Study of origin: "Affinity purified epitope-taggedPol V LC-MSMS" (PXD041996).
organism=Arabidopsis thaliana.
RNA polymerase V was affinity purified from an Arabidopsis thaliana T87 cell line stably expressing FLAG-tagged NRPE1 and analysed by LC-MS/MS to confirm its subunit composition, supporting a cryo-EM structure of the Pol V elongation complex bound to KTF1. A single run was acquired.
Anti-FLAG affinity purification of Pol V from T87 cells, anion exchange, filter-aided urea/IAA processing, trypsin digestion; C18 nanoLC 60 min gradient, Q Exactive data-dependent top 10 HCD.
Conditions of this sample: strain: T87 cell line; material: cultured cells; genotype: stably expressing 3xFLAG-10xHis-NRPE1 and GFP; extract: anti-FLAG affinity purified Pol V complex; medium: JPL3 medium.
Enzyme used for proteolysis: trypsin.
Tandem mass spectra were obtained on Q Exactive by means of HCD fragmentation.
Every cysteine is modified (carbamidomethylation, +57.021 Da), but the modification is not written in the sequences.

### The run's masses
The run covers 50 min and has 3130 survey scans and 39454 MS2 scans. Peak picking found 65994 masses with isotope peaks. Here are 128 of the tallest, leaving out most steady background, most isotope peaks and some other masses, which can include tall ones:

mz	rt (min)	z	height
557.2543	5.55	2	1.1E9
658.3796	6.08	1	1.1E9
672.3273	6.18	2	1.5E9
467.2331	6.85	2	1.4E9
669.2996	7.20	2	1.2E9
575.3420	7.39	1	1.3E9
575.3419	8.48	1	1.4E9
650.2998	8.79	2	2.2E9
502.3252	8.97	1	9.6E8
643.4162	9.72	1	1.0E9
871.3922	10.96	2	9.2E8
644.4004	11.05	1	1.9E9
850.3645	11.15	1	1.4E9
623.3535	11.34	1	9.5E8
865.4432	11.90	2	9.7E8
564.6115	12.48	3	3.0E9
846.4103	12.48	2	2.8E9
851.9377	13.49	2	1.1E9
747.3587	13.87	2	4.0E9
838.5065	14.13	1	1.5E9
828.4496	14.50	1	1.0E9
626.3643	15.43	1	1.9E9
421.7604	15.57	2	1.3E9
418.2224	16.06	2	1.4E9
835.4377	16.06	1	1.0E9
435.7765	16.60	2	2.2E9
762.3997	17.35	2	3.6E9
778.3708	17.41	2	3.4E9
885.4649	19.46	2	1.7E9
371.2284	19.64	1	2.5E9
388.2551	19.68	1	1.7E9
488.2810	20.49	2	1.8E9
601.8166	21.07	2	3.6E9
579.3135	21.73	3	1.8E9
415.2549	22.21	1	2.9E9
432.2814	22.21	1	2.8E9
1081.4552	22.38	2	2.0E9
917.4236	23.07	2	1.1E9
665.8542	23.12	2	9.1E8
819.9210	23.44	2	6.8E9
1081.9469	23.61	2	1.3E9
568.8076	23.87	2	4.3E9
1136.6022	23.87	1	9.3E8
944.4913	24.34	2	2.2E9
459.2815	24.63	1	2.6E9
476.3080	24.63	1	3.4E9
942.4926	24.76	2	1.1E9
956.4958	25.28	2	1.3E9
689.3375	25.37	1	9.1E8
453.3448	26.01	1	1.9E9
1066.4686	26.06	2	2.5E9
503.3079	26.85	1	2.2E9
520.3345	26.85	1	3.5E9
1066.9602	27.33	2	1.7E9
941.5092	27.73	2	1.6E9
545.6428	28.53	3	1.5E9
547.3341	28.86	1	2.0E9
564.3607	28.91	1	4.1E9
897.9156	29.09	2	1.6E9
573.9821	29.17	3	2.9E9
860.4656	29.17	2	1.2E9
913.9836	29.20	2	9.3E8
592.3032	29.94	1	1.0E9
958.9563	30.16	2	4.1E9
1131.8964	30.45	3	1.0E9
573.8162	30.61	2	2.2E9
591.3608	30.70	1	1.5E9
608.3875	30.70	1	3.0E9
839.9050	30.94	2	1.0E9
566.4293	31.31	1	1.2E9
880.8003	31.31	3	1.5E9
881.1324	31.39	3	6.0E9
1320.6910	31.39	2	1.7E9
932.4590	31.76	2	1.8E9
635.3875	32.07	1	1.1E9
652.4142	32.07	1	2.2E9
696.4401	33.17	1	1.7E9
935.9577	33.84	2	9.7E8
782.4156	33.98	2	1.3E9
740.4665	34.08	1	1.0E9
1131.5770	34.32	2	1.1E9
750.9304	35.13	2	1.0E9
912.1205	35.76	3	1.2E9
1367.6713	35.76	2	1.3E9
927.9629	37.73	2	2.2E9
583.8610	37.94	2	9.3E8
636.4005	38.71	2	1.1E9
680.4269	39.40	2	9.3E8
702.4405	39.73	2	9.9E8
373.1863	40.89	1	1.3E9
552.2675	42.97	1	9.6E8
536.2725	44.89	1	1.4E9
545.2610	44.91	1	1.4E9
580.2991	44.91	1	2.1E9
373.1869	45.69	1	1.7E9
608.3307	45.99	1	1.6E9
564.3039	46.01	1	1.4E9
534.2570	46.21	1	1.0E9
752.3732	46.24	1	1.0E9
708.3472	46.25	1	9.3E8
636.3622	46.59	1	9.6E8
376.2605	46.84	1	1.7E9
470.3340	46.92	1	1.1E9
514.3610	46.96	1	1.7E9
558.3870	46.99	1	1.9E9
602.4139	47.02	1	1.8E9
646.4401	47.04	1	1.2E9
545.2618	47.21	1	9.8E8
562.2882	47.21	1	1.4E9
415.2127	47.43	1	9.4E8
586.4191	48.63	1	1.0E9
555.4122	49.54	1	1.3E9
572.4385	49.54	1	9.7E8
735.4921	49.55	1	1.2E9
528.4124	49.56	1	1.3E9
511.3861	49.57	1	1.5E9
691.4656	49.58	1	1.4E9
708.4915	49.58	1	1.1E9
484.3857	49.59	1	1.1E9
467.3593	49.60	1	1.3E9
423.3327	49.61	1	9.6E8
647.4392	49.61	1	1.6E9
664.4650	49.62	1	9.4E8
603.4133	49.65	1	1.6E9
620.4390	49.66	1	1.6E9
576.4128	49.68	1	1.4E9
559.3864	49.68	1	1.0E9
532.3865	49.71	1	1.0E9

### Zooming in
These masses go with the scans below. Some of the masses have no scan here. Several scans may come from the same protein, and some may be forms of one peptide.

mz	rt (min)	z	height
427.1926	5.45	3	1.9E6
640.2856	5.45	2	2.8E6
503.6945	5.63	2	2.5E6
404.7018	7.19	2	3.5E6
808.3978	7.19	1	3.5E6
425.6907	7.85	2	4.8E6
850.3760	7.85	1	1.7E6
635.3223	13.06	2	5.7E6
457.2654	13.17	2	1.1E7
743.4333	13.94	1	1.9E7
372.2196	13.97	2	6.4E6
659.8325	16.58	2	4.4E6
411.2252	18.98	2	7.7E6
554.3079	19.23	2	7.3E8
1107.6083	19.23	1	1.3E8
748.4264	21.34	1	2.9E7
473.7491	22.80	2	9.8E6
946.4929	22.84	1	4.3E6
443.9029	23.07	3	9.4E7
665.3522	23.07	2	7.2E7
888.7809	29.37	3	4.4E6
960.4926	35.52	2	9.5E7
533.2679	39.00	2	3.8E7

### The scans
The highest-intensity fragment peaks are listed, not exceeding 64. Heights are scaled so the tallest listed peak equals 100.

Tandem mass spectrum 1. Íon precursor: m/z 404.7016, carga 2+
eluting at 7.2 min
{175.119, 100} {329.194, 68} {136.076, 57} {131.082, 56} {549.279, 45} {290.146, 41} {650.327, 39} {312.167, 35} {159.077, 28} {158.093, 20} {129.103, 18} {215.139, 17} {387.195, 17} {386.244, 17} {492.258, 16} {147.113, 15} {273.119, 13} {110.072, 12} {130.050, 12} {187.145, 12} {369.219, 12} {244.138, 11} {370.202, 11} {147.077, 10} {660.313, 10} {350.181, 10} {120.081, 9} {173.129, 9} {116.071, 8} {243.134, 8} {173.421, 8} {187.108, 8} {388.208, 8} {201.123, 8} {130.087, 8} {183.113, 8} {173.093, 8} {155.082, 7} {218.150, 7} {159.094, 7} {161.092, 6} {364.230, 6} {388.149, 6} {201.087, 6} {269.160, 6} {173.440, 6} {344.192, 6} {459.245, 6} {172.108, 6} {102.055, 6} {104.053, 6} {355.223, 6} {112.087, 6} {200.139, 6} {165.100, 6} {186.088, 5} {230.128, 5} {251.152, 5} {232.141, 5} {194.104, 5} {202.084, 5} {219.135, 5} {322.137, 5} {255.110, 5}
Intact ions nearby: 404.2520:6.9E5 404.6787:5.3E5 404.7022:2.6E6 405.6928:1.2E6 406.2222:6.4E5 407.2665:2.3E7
Top hit: SATGYPGR
ID confidence: 99%
Fragment annotation:
112.087	imm(R-NH3)
131.082	a2+
136.076	imm(Y)
155.082	int. PG
158.093	y1-NH3+
159.077	b2+
159.094	y1-NH3+ iso1
173.093	int. AT
175.119	y1+
232.141	y2+
312.167	y3-NH3+
329.194	y3+
492.258	y4+
549.279	y5+
650.327	y6+

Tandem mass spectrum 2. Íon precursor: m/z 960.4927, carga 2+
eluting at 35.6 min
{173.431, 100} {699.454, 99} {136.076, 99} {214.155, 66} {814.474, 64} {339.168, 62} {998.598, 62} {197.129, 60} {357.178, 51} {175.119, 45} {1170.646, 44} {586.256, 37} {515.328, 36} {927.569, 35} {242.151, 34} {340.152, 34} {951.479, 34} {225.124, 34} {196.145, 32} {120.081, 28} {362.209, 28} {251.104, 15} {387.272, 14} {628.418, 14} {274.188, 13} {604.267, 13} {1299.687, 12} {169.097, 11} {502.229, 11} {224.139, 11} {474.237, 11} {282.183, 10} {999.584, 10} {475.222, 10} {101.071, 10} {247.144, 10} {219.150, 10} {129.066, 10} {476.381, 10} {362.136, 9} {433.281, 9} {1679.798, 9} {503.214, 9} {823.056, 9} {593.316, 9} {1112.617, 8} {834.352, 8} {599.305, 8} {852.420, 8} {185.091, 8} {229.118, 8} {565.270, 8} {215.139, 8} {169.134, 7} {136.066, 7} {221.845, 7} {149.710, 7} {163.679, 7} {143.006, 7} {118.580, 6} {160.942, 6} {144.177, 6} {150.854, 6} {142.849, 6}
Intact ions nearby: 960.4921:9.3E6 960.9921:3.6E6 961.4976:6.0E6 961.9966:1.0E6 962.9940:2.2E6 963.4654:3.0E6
Top hit: QLDYTEGDALDALQLVR
ID confidence: 99%
Fragment annotation:
101.071	a1+
136.076	imm(Y)
175.119	y1+
214.155	a2+
224.139	b2-H2O+
225.124	b2-NH3+
229.118	int. LD
242.151	b2+
274.188	y2+
339.168	b3-H2O+
340.152	b3-NH3+
357.178	b3+
387.272	y3+
502.229	b4-H2O+
503.214	b4-NH3+
515.328	y4+
604.267	b5-NH3+
628.418	y5+
699.454	y6+
814.474	y7+
927.569	y8+
951.479	parent-H2O++
998.598	y9+
1170.646	y11+
1299.687	y12+

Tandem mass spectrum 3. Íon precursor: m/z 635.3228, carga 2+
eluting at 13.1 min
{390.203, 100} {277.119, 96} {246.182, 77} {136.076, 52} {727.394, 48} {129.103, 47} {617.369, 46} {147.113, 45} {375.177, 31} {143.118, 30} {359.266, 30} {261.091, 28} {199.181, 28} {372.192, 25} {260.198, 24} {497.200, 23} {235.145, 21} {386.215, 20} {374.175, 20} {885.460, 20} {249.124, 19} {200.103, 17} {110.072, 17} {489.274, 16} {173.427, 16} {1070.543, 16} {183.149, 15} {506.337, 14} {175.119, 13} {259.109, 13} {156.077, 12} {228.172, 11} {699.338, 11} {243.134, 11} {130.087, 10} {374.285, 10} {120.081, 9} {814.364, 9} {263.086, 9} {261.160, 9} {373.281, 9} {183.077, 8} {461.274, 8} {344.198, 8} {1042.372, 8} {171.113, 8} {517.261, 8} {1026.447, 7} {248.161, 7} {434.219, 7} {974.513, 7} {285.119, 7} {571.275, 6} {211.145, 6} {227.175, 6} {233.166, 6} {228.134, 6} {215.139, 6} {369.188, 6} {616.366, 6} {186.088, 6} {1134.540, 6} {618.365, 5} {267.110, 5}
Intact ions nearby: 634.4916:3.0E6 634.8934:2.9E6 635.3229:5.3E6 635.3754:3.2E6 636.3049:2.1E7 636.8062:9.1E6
Top hit: AQGQGTPLMPNR
ID confidence: 90%
Fragment annotation:
175.119	y1+
183.077	b2-NH3+
200.103	b2+
369.188	y3-NH3+
386.215	y3+
517.261	y4+
727.394	y6+
885.460	y8+
1070.543	y10+

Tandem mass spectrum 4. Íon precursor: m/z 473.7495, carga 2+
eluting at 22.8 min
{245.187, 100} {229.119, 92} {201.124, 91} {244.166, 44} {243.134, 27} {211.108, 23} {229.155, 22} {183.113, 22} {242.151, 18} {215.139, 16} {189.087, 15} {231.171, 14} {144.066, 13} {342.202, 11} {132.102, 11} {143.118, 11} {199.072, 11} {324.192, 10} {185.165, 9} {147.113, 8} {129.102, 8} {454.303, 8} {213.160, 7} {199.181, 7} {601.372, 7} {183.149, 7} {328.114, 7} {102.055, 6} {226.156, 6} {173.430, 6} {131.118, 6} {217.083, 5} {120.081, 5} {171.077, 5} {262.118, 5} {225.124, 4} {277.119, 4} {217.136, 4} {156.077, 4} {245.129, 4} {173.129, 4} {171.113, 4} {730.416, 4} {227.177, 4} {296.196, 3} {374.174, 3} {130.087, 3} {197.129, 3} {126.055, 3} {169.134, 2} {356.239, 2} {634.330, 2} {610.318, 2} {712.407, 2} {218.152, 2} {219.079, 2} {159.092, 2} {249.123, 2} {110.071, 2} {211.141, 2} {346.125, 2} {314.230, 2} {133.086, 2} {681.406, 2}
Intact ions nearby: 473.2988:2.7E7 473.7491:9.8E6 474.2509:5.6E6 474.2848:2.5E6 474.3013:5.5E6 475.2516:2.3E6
Top hit: DTEFPIPK
ID confidence: 99%
Fragment annotation:
102.055	imm(E)
120.081	imm(F)
129.102	y1-H2O+
130.087	y1-NH3+
147.113	y1+
189.087	a2+
199.072	b2-H2O+
217.083	b2+
226.156	y2-H2O+
244.166	y2+
328.114	b3-H2O+
346.125	b3+
454.303	y4+
601.372	y5+
712.407	y6-H2O+
730.416	y6+

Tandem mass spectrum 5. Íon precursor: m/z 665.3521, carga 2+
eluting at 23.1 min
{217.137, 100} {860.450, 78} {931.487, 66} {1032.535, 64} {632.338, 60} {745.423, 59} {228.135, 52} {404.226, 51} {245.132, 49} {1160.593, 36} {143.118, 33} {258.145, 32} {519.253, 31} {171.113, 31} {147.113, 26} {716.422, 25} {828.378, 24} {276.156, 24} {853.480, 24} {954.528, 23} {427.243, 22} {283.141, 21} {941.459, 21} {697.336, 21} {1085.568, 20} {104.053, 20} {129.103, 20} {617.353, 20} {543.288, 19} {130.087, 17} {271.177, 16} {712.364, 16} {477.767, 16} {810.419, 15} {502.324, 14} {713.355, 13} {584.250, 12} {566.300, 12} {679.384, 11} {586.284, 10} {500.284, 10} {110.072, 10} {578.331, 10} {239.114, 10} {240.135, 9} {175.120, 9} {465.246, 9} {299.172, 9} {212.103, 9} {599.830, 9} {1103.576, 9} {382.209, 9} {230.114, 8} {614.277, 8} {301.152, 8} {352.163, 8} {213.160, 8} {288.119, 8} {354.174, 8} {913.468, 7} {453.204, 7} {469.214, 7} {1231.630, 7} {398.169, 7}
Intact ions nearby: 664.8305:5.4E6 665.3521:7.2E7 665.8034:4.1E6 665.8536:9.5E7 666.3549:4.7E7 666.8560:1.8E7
Top hit: MLMTHVDLIEK
ID confidence: 99%
Fragment annotation:
104.053	imm(M)
110.072	imm(H)
129.103	y1-H2O+
130.087	y1-NH3+
147.113	y1+
217.137	a2+
245.132	b2+
258.145	y2-H2O+
276.156	y2+
352.163	int. HVD
427.243	y7++
465.246	int. HVDL
477.767	y8++
502.324	y4+
543.288	y9++
599.830	y10++
614.277	b5+
617.353	y5+
713.355	b6+
716.422	y6+
828.378	b7+
853.480	y7+
913.468	a8+
941.459	b8+
954.528	y8+
1085.568	y9+
Likely interfering peptide: VAGATADILDAASR (2+, m/z 665.85): b2+ 171.113, y1+ 175.120, b3+ 228.135, b4+ 299.172, y4+ 404.226, y5+ 519.253, b7+ 586.284, y6+ 632.338, y7+ 745.423, y8+ 860.450, y9+ 931.487, y10+ 1032.535, y11+ 1103.576, y12+ 1160.593, y13+ 1231.630

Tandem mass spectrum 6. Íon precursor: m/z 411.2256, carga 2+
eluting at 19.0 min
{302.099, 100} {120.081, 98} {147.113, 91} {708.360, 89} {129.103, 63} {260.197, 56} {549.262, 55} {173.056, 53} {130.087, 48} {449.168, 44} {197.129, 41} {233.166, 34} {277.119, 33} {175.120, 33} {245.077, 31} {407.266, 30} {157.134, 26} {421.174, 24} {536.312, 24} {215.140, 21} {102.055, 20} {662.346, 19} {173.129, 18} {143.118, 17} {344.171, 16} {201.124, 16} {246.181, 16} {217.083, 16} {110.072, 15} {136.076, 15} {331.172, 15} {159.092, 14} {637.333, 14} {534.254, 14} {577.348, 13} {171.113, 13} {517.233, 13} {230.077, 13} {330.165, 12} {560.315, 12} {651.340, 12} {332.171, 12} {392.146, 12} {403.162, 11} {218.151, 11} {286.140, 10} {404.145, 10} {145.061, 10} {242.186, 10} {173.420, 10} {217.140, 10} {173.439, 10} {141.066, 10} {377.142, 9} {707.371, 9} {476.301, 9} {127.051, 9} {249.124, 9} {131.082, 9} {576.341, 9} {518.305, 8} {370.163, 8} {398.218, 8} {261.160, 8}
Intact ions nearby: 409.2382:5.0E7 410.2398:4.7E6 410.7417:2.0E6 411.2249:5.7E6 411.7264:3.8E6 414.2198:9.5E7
Top hit: IGDEFLK
ID confidence: 98%
Fragment annotation:
102.055	imm(E)
120.081	imm(F)
129.103	y1-H2O+
130.087	y1-NH3+
143.118	a2+
147.113	y1+
171.113	b2+
242.186	y2-H2O+
260.197	y2+
286.140	b3+
302.099	int. GDE
392.146	int. DEF
407.266	y3+
449.168	int. GDEF
536.312	y4+
651.340	y5+
708.360	y6+

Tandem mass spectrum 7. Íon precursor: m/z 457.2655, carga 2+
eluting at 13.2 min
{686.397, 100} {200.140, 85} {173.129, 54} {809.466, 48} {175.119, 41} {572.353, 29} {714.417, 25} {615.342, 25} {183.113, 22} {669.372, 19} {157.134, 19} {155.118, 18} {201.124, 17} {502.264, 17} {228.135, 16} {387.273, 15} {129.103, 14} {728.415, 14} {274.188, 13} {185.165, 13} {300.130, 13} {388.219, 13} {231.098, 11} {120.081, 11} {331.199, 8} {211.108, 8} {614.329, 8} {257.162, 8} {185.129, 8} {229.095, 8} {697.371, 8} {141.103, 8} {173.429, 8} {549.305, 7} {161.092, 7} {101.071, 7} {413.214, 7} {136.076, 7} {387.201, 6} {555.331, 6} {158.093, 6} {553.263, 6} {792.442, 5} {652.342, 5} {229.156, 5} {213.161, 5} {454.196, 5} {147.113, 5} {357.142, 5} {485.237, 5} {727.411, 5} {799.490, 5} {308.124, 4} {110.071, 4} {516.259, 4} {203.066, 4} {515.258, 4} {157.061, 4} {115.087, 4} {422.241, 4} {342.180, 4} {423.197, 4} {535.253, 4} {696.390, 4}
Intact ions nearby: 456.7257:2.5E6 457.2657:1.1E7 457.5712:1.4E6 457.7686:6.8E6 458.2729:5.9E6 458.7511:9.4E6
Top hit: NLNNALVR
ID confidence: 99%
Fragment annotation:
158.093	y1-NH3+
175.119	y1+
185.165	int. LV-CO
200.140	a2+
211.108	b2-NH3+
213.161	int. LV
228.135	b2+
229.095	int. NN
257.162	y2-NH3+
274.188	y2+
300.130	int. NNA
342.180	b3+
387.273	y3+
413.214	int. LNNA
555.331	y5-NH3+
572.353	y5+
669.372	y6-NH3+
686.397	y6+
Likely interfering peptide: AIIVQPDR (2+, m/z 456.27): b2+ 185.129, y3+ 387.201, y4+ 515.258, y5+ 614.329, y6+ 727.411

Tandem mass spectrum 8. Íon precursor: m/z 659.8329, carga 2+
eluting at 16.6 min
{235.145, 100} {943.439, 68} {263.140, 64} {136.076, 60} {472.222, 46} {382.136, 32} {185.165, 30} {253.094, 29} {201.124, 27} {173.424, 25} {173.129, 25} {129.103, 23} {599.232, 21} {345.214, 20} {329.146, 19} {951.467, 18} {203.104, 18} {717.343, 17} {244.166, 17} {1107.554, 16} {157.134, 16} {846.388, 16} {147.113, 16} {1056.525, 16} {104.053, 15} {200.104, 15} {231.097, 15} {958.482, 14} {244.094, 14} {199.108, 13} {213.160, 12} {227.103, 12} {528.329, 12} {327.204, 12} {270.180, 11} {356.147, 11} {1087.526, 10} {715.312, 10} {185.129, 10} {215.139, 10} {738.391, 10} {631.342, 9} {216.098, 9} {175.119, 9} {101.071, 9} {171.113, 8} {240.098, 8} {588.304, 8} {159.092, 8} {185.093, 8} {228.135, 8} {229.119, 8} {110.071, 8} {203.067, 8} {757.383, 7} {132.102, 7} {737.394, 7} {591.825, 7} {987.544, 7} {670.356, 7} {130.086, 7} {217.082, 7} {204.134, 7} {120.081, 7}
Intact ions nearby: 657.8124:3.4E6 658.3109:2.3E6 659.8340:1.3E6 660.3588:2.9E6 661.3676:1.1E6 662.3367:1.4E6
Top hit: YVLPEENEPTK
ID confidence: 99%
Fragment annotation:
129.103	y1-H2O+
130.086	y1-NH3+
136.076	imm(Y)
147.113	y1+
235.145	a2+
263.140	b2+
327.204	y3-H2O+
345.214	y3+
356.147	int. PEE
472.222	y8++
588.304	y5+
599.232	int. PEENE
717.343	y6+
846.388	y7+
943.439	y8+
1056.525	y9+

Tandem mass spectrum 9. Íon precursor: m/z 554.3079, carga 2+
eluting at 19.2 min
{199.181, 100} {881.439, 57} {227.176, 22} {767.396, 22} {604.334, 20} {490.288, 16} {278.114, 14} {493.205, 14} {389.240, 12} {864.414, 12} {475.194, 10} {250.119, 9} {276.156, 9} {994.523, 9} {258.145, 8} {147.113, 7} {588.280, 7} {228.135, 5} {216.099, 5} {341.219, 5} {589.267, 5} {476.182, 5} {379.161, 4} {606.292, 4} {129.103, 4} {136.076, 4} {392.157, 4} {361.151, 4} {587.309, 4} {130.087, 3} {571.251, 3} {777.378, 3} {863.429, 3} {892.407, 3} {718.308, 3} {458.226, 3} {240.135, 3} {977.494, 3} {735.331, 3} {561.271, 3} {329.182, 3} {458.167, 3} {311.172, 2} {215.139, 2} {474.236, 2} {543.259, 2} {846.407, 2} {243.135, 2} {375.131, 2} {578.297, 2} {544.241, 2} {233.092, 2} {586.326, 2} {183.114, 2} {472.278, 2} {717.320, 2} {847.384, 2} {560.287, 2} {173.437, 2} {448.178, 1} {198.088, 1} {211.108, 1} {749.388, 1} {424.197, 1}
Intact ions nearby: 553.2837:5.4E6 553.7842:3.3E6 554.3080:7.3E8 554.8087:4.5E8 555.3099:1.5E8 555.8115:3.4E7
Top hit: LLNYNTLEK
ID confidence: 99%
Fragment annotation:
129.103	y1-H2O+
130.087	y1-NH3+
136.076	imm(Y)
147.113	y1+
198.088	int. NT-H2O
199.181	a2+
215.139	int. TL
216.099	int. NT
227.176	b2+
228.135	int. LN
243.135	int. LE
250.119	int. NY-CO
258.145	y2-H2O+
276.156	y2+
278.114	int. NY
311.172	int. NTL-H2O
329.182	int. NTL
341.219	b3+
361.151	int. YNT-H2O
379.161	int. YNT
389.240	y3+
392.157	int. NYN
458.226	int. NTLE
472.278	y4-H2O+
490.288	y4+
493.205	int. NYNT
586.326	y5-H2O+
587.309	y5-NH3+
604.334	y5+
749.388	y6-H2O+
767.396	y6+
863.429	y7-H2O+
864.414	y7-NH3+
881.439	y7+
977.494	y8-NH3+
994.523	y8+

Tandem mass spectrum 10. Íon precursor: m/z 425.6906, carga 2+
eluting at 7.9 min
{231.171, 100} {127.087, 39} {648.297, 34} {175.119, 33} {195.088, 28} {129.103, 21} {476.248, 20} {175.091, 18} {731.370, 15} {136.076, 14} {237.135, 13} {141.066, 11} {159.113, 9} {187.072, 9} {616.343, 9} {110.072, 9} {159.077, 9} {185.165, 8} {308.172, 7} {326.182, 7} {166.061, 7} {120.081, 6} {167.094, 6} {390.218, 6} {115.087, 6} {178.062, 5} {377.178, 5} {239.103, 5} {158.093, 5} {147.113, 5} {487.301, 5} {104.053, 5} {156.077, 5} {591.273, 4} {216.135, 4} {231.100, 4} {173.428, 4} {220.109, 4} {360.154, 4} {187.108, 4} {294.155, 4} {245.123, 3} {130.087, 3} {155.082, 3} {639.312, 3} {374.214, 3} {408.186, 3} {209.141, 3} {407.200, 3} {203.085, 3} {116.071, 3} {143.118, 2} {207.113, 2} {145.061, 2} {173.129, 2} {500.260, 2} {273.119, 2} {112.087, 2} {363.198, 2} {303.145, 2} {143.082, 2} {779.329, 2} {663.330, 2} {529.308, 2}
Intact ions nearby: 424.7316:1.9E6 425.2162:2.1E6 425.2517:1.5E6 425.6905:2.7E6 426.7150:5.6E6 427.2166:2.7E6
Top hit: AMGDVSDR
ID confidence: 99%
Fragment annotation:
104.053	imm(M)
112.087	imm(R-NH3)
158.093	y1-NH3+
175.091	a2+
175.119	y1+
203.085	b2+
273.119	y2-NH3+
360.154	y3-NH3+
377.178	y3+
476.248	y4+
591.273	y5+
648.297	y6+
779.329	y7+

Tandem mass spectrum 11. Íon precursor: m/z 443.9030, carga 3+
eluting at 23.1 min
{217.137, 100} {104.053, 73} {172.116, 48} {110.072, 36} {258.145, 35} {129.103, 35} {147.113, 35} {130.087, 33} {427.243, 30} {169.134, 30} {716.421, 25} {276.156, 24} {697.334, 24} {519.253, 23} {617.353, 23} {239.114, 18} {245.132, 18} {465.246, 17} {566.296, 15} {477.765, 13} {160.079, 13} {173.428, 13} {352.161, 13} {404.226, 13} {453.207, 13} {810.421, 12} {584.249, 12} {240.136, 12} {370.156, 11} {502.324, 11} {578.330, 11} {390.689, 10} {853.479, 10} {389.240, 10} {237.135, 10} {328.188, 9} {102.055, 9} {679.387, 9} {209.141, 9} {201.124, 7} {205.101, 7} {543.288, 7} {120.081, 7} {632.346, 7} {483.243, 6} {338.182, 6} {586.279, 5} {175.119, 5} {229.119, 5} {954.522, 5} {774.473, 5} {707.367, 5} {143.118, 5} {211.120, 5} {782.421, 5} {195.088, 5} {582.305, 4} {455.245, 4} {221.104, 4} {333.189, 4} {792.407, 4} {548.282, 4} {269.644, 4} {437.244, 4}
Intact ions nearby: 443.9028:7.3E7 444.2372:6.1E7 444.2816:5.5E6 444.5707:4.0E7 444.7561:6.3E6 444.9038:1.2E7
The same neutral mass as scan 5, at another charge and at about the same time. The peaks in common include that scan's y4+, y5+, y6+, y7+, y7++, y8+, y8++ and y9++.
Top hit: MLMTHVDLIEK
ID confidence: 99%
Fragment annotation:
102.055	imm(E)
104.053	imm(M)
110.072	imm(H)
129.103	y1-H2O+
130.087	y1-NH3+
147.113	y1+
201.124	int. DL-CO
209.141	int. HV-CO
211.120	int. TH-CO
217.137	a2+
221.104	int. TH-H2O
229.119	int. DL
237.135	int. HV
239.114	int. TH
245.132	b2+
258.145	y2-H2O+
276.156	y2+
328.188	int. VDL
338.182	int. THV
352.161	int. HVD
370.156	int. MTH
389.240	y3+
427.243	y7++
453.207	int. THVD
465.246	int. HVDL
477.765	y8++
502.324	y4+
543.288	y9++
617.353	y5+
716.421	y6+
853.479	y7+
954.522	y8+

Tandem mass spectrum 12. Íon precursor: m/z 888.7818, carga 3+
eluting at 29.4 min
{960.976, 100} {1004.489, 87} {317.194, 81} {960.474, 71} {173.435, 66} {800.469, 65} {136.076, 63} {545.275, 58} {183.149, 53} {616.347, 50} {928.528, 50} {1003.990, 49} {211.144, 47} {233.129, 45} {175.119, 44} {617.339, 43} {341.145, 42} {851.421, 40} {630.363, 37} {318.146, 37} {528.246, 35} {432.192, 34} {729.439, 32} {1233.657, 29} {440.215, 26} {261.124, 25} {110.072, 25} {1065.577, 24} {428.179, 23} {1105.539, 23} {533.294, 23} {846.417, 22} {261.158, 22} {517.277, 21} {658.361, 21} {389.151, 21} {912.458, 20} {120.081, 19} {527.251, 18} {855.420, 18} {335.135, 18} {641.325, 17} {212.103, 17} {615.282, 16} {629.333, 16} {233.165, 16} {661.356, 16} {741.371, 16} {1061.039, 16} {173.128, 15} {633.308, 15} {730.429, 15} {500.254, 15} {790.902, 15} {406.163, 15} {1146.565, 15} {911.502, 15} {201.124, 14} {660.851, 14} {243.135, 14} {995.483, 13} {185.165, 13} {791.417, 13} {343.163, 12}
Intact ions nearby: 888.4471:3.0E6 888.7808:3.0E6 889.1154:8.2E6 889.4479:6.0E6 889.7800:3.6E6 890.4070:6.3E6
Top hit: LPYGNISPNEVCSPAHQALALDAAR
ID confidence: 99%
Fragment annotation:
110.072	imm(H)
136.076	imm(Y)
173.128	int. IS-CO
175.119	y1+
183.149	a2+
201.124	int. IS
211.144	b2+
212.103	int. PN
233.129	int. PY-CO
261.124	int. PY
317.194	y3+
318.146	int. PYG
335.135	int. YGN
341.145	int. PNE
343.163	int. NEV
389.151	int. EVC
428.179	int. SPNE
432.192	int. PYGN
440.215	int. PNEV
517.277	a5+
527.251	b5-H2O+
528.246	b5-NH3+
533.294	y10++
545.275	b5+
616.347	y6+
617.339	y12++
630.363	a6+
641.325	b6-NH3+
658.361	b6+
660.851	y13++
661.356	y13++ iso1
729.439	y7+
800.469	y8+
846.417	y16-NH3++
911.502	y9-NH3+
928.528	y9+
960.474	y18++
960.976	y18++ iso1
995.483	y19-NH3++
1003.990	y19++
1004.489	y19++ iso1
1065.577	y10+
1233.657	y12+

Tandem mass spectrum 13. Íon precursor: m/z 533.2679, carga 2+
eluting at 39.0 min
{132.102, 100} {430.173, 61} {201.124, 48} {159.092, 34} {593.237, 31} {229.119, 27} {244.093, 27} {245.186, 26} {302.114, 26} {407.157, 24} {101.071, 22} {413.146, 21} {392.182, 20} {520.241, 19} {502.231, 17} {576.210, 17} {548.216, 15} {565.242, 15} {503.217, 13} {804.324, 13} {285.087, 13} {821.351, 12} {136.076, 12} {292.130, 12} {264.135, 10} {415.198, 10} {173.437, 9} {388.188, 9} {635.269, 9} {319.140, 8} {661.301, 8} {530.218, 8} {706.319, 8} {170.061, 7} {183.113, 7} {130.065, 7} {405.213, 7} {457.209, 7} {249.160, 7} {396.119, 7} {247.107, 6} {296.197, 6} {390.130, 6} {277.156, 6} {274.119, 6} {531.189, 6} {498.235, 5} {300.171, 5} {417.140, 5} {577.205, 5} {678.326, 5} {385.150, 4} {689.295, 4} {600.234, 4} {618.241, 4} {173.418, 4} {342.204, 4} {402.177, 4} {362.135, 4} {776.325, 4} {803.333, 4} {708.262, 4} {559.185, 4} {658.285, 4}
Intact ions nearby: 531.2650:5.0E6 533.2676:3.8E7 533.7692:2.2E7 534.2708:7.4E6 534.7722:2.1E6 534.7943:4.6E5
Top hit: WDQYLDLL
ID confidence: 99%
Fragment annotation:
101.071	imm(Q)
132.102	y1+
136.076	imm(Y)
159.092	imm(W)
201.124	int. LD-CO
229.119	int. LD
244.093	int. DQ
245.186	y2+
249.160	int. YL-CO
264.135	int. QY-CO
274.119	a2+
277.156	int. YL
292.130	int. QY
302.114	b2+
342.204	y3-H2O+
392.182	int. YLD
402.177	a3+
405.213	int. QYL
407.157	int. DQY
413.146	b3-NH3+
430.173	b3+
520.241	int. DQYL
565.242	a4+
576.210	b4-NH3+
593.237	b4+
678.326	a5+
689.295	b5-NH3+
706.319	b5+
803.333	b6-H2O+
804.324	b6-NH3+
821.351	b6+

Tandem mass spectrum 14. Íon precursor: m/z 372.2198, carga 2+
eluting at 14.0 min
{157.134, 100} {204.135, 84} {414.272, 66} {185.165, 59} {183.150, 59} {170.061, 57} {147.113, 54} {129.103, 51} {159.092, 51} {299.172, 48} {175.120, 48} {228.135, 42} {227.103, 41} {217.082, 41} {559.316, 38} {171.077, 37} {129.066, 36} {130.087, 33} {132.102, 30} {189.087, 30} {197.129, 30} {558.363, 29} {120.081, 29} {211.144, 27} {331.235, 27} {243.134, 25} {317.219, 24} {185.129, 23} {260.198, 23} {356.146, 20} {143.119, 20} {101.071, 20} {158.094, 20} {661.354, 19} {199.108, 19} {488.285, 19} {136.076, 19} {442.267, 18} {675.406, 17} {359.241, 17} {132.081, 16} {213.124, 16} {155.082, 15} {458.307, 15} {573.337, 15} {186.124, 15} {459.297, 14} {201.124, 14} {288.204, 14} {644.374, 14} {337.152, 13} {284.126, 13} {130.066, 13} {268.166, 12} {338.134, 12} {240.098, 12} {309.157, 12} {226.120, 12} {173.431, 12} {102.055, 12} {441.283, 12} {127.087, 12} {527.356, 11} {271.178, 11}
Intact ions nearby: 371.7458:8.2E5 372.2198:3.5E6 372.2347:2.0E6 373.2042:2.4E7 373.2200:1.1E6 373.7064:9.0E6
Top hit: TDLPIGK
ID confidence: 99%
Fragment annotation:
129.103	y1-H2O+
130.087	y1-NH3+
147.113	y1+
186.124	y2-H2O+
189.087	a2+
204.135	y2+
217.082	b2+
317.219	y3+
414.272	y4+
527.356	y5+

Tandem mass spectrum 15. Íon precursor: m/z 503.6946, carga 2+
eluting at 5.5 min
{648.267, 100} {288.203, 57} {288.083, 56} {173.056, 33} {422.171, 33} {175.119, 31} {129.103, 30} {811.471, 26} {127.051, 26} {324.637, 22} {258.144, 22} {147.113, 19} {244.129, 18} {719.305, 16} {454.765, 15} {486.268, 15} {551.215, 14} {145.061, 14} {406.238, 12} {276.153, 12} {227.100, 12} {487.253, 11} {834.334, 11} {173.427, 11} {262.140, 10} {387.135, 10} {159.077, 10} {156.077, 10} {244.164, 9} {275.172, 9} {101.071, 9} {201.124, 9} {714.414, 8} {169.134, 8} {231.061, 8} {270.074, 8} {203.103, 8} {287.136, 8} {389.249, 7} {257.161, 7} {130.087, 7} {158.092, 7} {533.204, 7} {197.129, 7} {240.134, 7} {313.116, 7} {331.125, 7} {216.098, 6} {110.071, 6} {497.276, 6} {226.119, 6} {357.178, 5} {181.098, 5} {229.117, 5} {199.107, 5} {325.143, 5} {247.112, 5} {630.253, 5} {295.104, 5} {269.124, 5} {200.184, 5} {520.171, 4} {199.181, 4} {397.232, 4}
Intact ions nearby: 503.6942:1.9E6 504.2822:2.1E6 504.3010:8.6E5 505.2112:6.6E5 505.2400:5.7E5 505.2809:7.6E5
Top hit: GDDAPECDK
ID confidence: 99%
Fragment annotation:
129.103	y1-H2O+
130.087	y1-NH3+
145.061	a2+
147.113	y1+
173.056	b2+
231.061	int. DD
244.129	y2-H2O+
262.140	y2+
270.074	b3-H2O+
288.083	b3+
324.637	y5++
387.135	int. PEC
422.171	y3+
533.204	y4-H2O+
551.215	y4+
630.253	y5-H2O+
648.267	y5+
719.305	y6+
834.334	y7+

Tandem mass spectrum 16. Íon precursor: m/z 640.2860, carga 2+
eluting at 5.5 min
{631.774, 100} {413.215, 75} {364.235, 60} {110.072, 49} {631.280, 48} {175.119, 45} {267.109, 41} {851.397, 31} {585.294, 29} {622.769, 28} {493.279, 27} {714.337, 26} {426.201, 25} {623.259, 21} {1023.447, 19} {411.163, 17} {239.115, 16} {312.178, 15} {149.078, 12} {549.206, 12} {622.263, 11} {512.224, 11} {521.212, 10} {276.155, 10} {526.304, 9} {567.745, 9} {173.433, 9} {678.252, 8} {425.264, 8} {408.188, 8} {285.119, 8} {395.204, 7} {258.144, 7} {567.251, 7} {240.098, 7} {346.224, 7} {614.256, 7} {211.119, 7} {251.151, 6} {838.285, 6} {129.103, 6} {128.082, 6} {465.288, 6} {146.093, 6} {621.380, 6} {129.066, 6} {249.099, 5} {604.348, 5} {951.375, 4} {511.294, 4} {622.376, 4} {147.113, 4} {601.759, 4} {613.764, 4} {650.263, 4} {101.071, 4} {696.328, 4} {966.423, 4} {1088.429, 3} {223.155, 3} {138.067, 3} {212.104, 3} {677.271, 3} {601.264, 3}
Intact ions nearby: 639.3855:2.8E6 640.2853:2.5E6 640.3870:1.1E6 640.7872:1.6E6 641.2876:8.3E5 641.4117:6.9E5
Top hit: QQGDHECLHR
ID confidence: 99%
Fragment annotation:
101.071	a1+
110.072	imm(H)
175.119	y1+
223.155	int. LH-CO
239.115	b2-H2O+
240.098	b2-NH3+
249.099	int. HE-H2O
251.151	int. LH
267.109	int. HE
312.178	y2+
411.163	b4-H2O+
425.264	y3+
426.201	y6++
512.224	y8++
549.206	b5-NH3+
567.251	y9-H2O++
567.745	y9-NH3++
585.294	y4+
631.280	parent-H2O++
631.774	parent-NH3++
677.271	b6-H2O+
678.252	b6-NH3+
696.328	y5-H2O+
714.337	y5+
838.285	b7-NH3+
851.397	y6+
966.423	y7+
1023.447	y8+
1088.429	b9-NH3+

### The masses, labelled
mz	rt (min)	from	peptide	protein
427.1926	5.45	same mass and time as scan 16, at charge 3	QQGDHECLHR	MWD9.26
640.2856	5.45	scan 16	QQGDHECLHR	MWD9.26
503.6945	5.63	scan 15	GDDAPECDK	COX6B-1
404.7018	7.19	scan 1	SATGYPGR	BXL7
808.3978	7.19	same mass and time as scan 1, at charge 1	SATGYPGR	BXL7
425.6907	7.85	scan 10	AMGDVSDR	DDB1A (or a close relative)
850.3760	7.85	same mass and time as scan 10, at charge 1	AMGDVSDR	DDB1A (or a close relative)
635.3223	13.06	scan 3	AQGQGTPLMPNR	glucan endo-1,3-beta-D-glucosidase (A0A178VAF7)
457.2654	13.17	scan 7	NLNNALVR	glucan endo-1,3-beta-D-glucosidase (A0A178VAF7)
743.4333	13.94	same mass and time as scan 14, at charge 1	TDLPIGK	BXL7
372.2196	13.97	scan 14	TDLPIGK	BXL7
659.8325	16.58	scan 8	YVLPEENEPTK	DDB1A (or a close relative)
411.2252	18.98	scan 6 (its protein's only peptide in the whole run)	IGDEFLK	NRPB4 (rests on one peptide)
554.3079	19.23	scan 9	LLNYNTLEK	NRPB10
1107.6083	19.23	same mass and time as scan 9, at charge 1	LLNYNTLEK	NRPB10
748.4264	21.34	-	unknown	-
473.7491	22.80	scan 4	DTEFPIPK	MWD9.26
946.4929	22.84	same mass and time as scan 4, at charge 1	DTEFPIPK	MWD9.26
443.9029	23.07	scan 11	MLMTHVDLIEK	NRPB10 (or a close relative)
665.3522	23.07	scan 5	MLMTHVDLIEK	NRPB10 (or a close relative)
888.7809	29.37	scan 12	LPYGNISPNEVCSPAHQALALDAAR	BXL7
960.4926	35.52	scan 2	QLDYTEGDALDALQLVR	NRPB10
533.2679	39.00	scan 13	WDQYLDLL	NRPB10

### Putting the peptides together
- Scans 1, 12 and 14: 3 peptides of Probable beta-D-xylosidase 7 (BXL7, Q9SGZ5). These scans cover residues 41-47, 371-395 and 599-606 of its 767 residues.
- Scans 2, 5, 9, 11 and 13: 4 peptides of DNA-directed RNA polymerases II, IV and V subunit 10 (NRPB10, Q8LFJ6). These scans cover residues 18-42 and 48-67 of its 71 residues. 1 of the peptides could also come from a close relative.
- Scans 3 and 7: 2 peptides of glucan endo-1,3-beta-D-glucosidase (AXX17_At3g50020, A0A178VAF7). These scans cover residues 140-147 and 293-304 of its 449 residues.
- Scans 4 and 16: 2 peptides of Alpha/beta-Hydrolases superfamily protein (MWD9.26, Q9FMQ5). These scans cover residues 77-84 and 249-258 of its 340 residues.
- Scans 8 and 10: 2 peptides of DNA damage-binding protein 1a (DDB1A, Q9M0V3). These scans cover residues 103-110 and 790-800 of its 1088 residues. Each could also come from a close relative.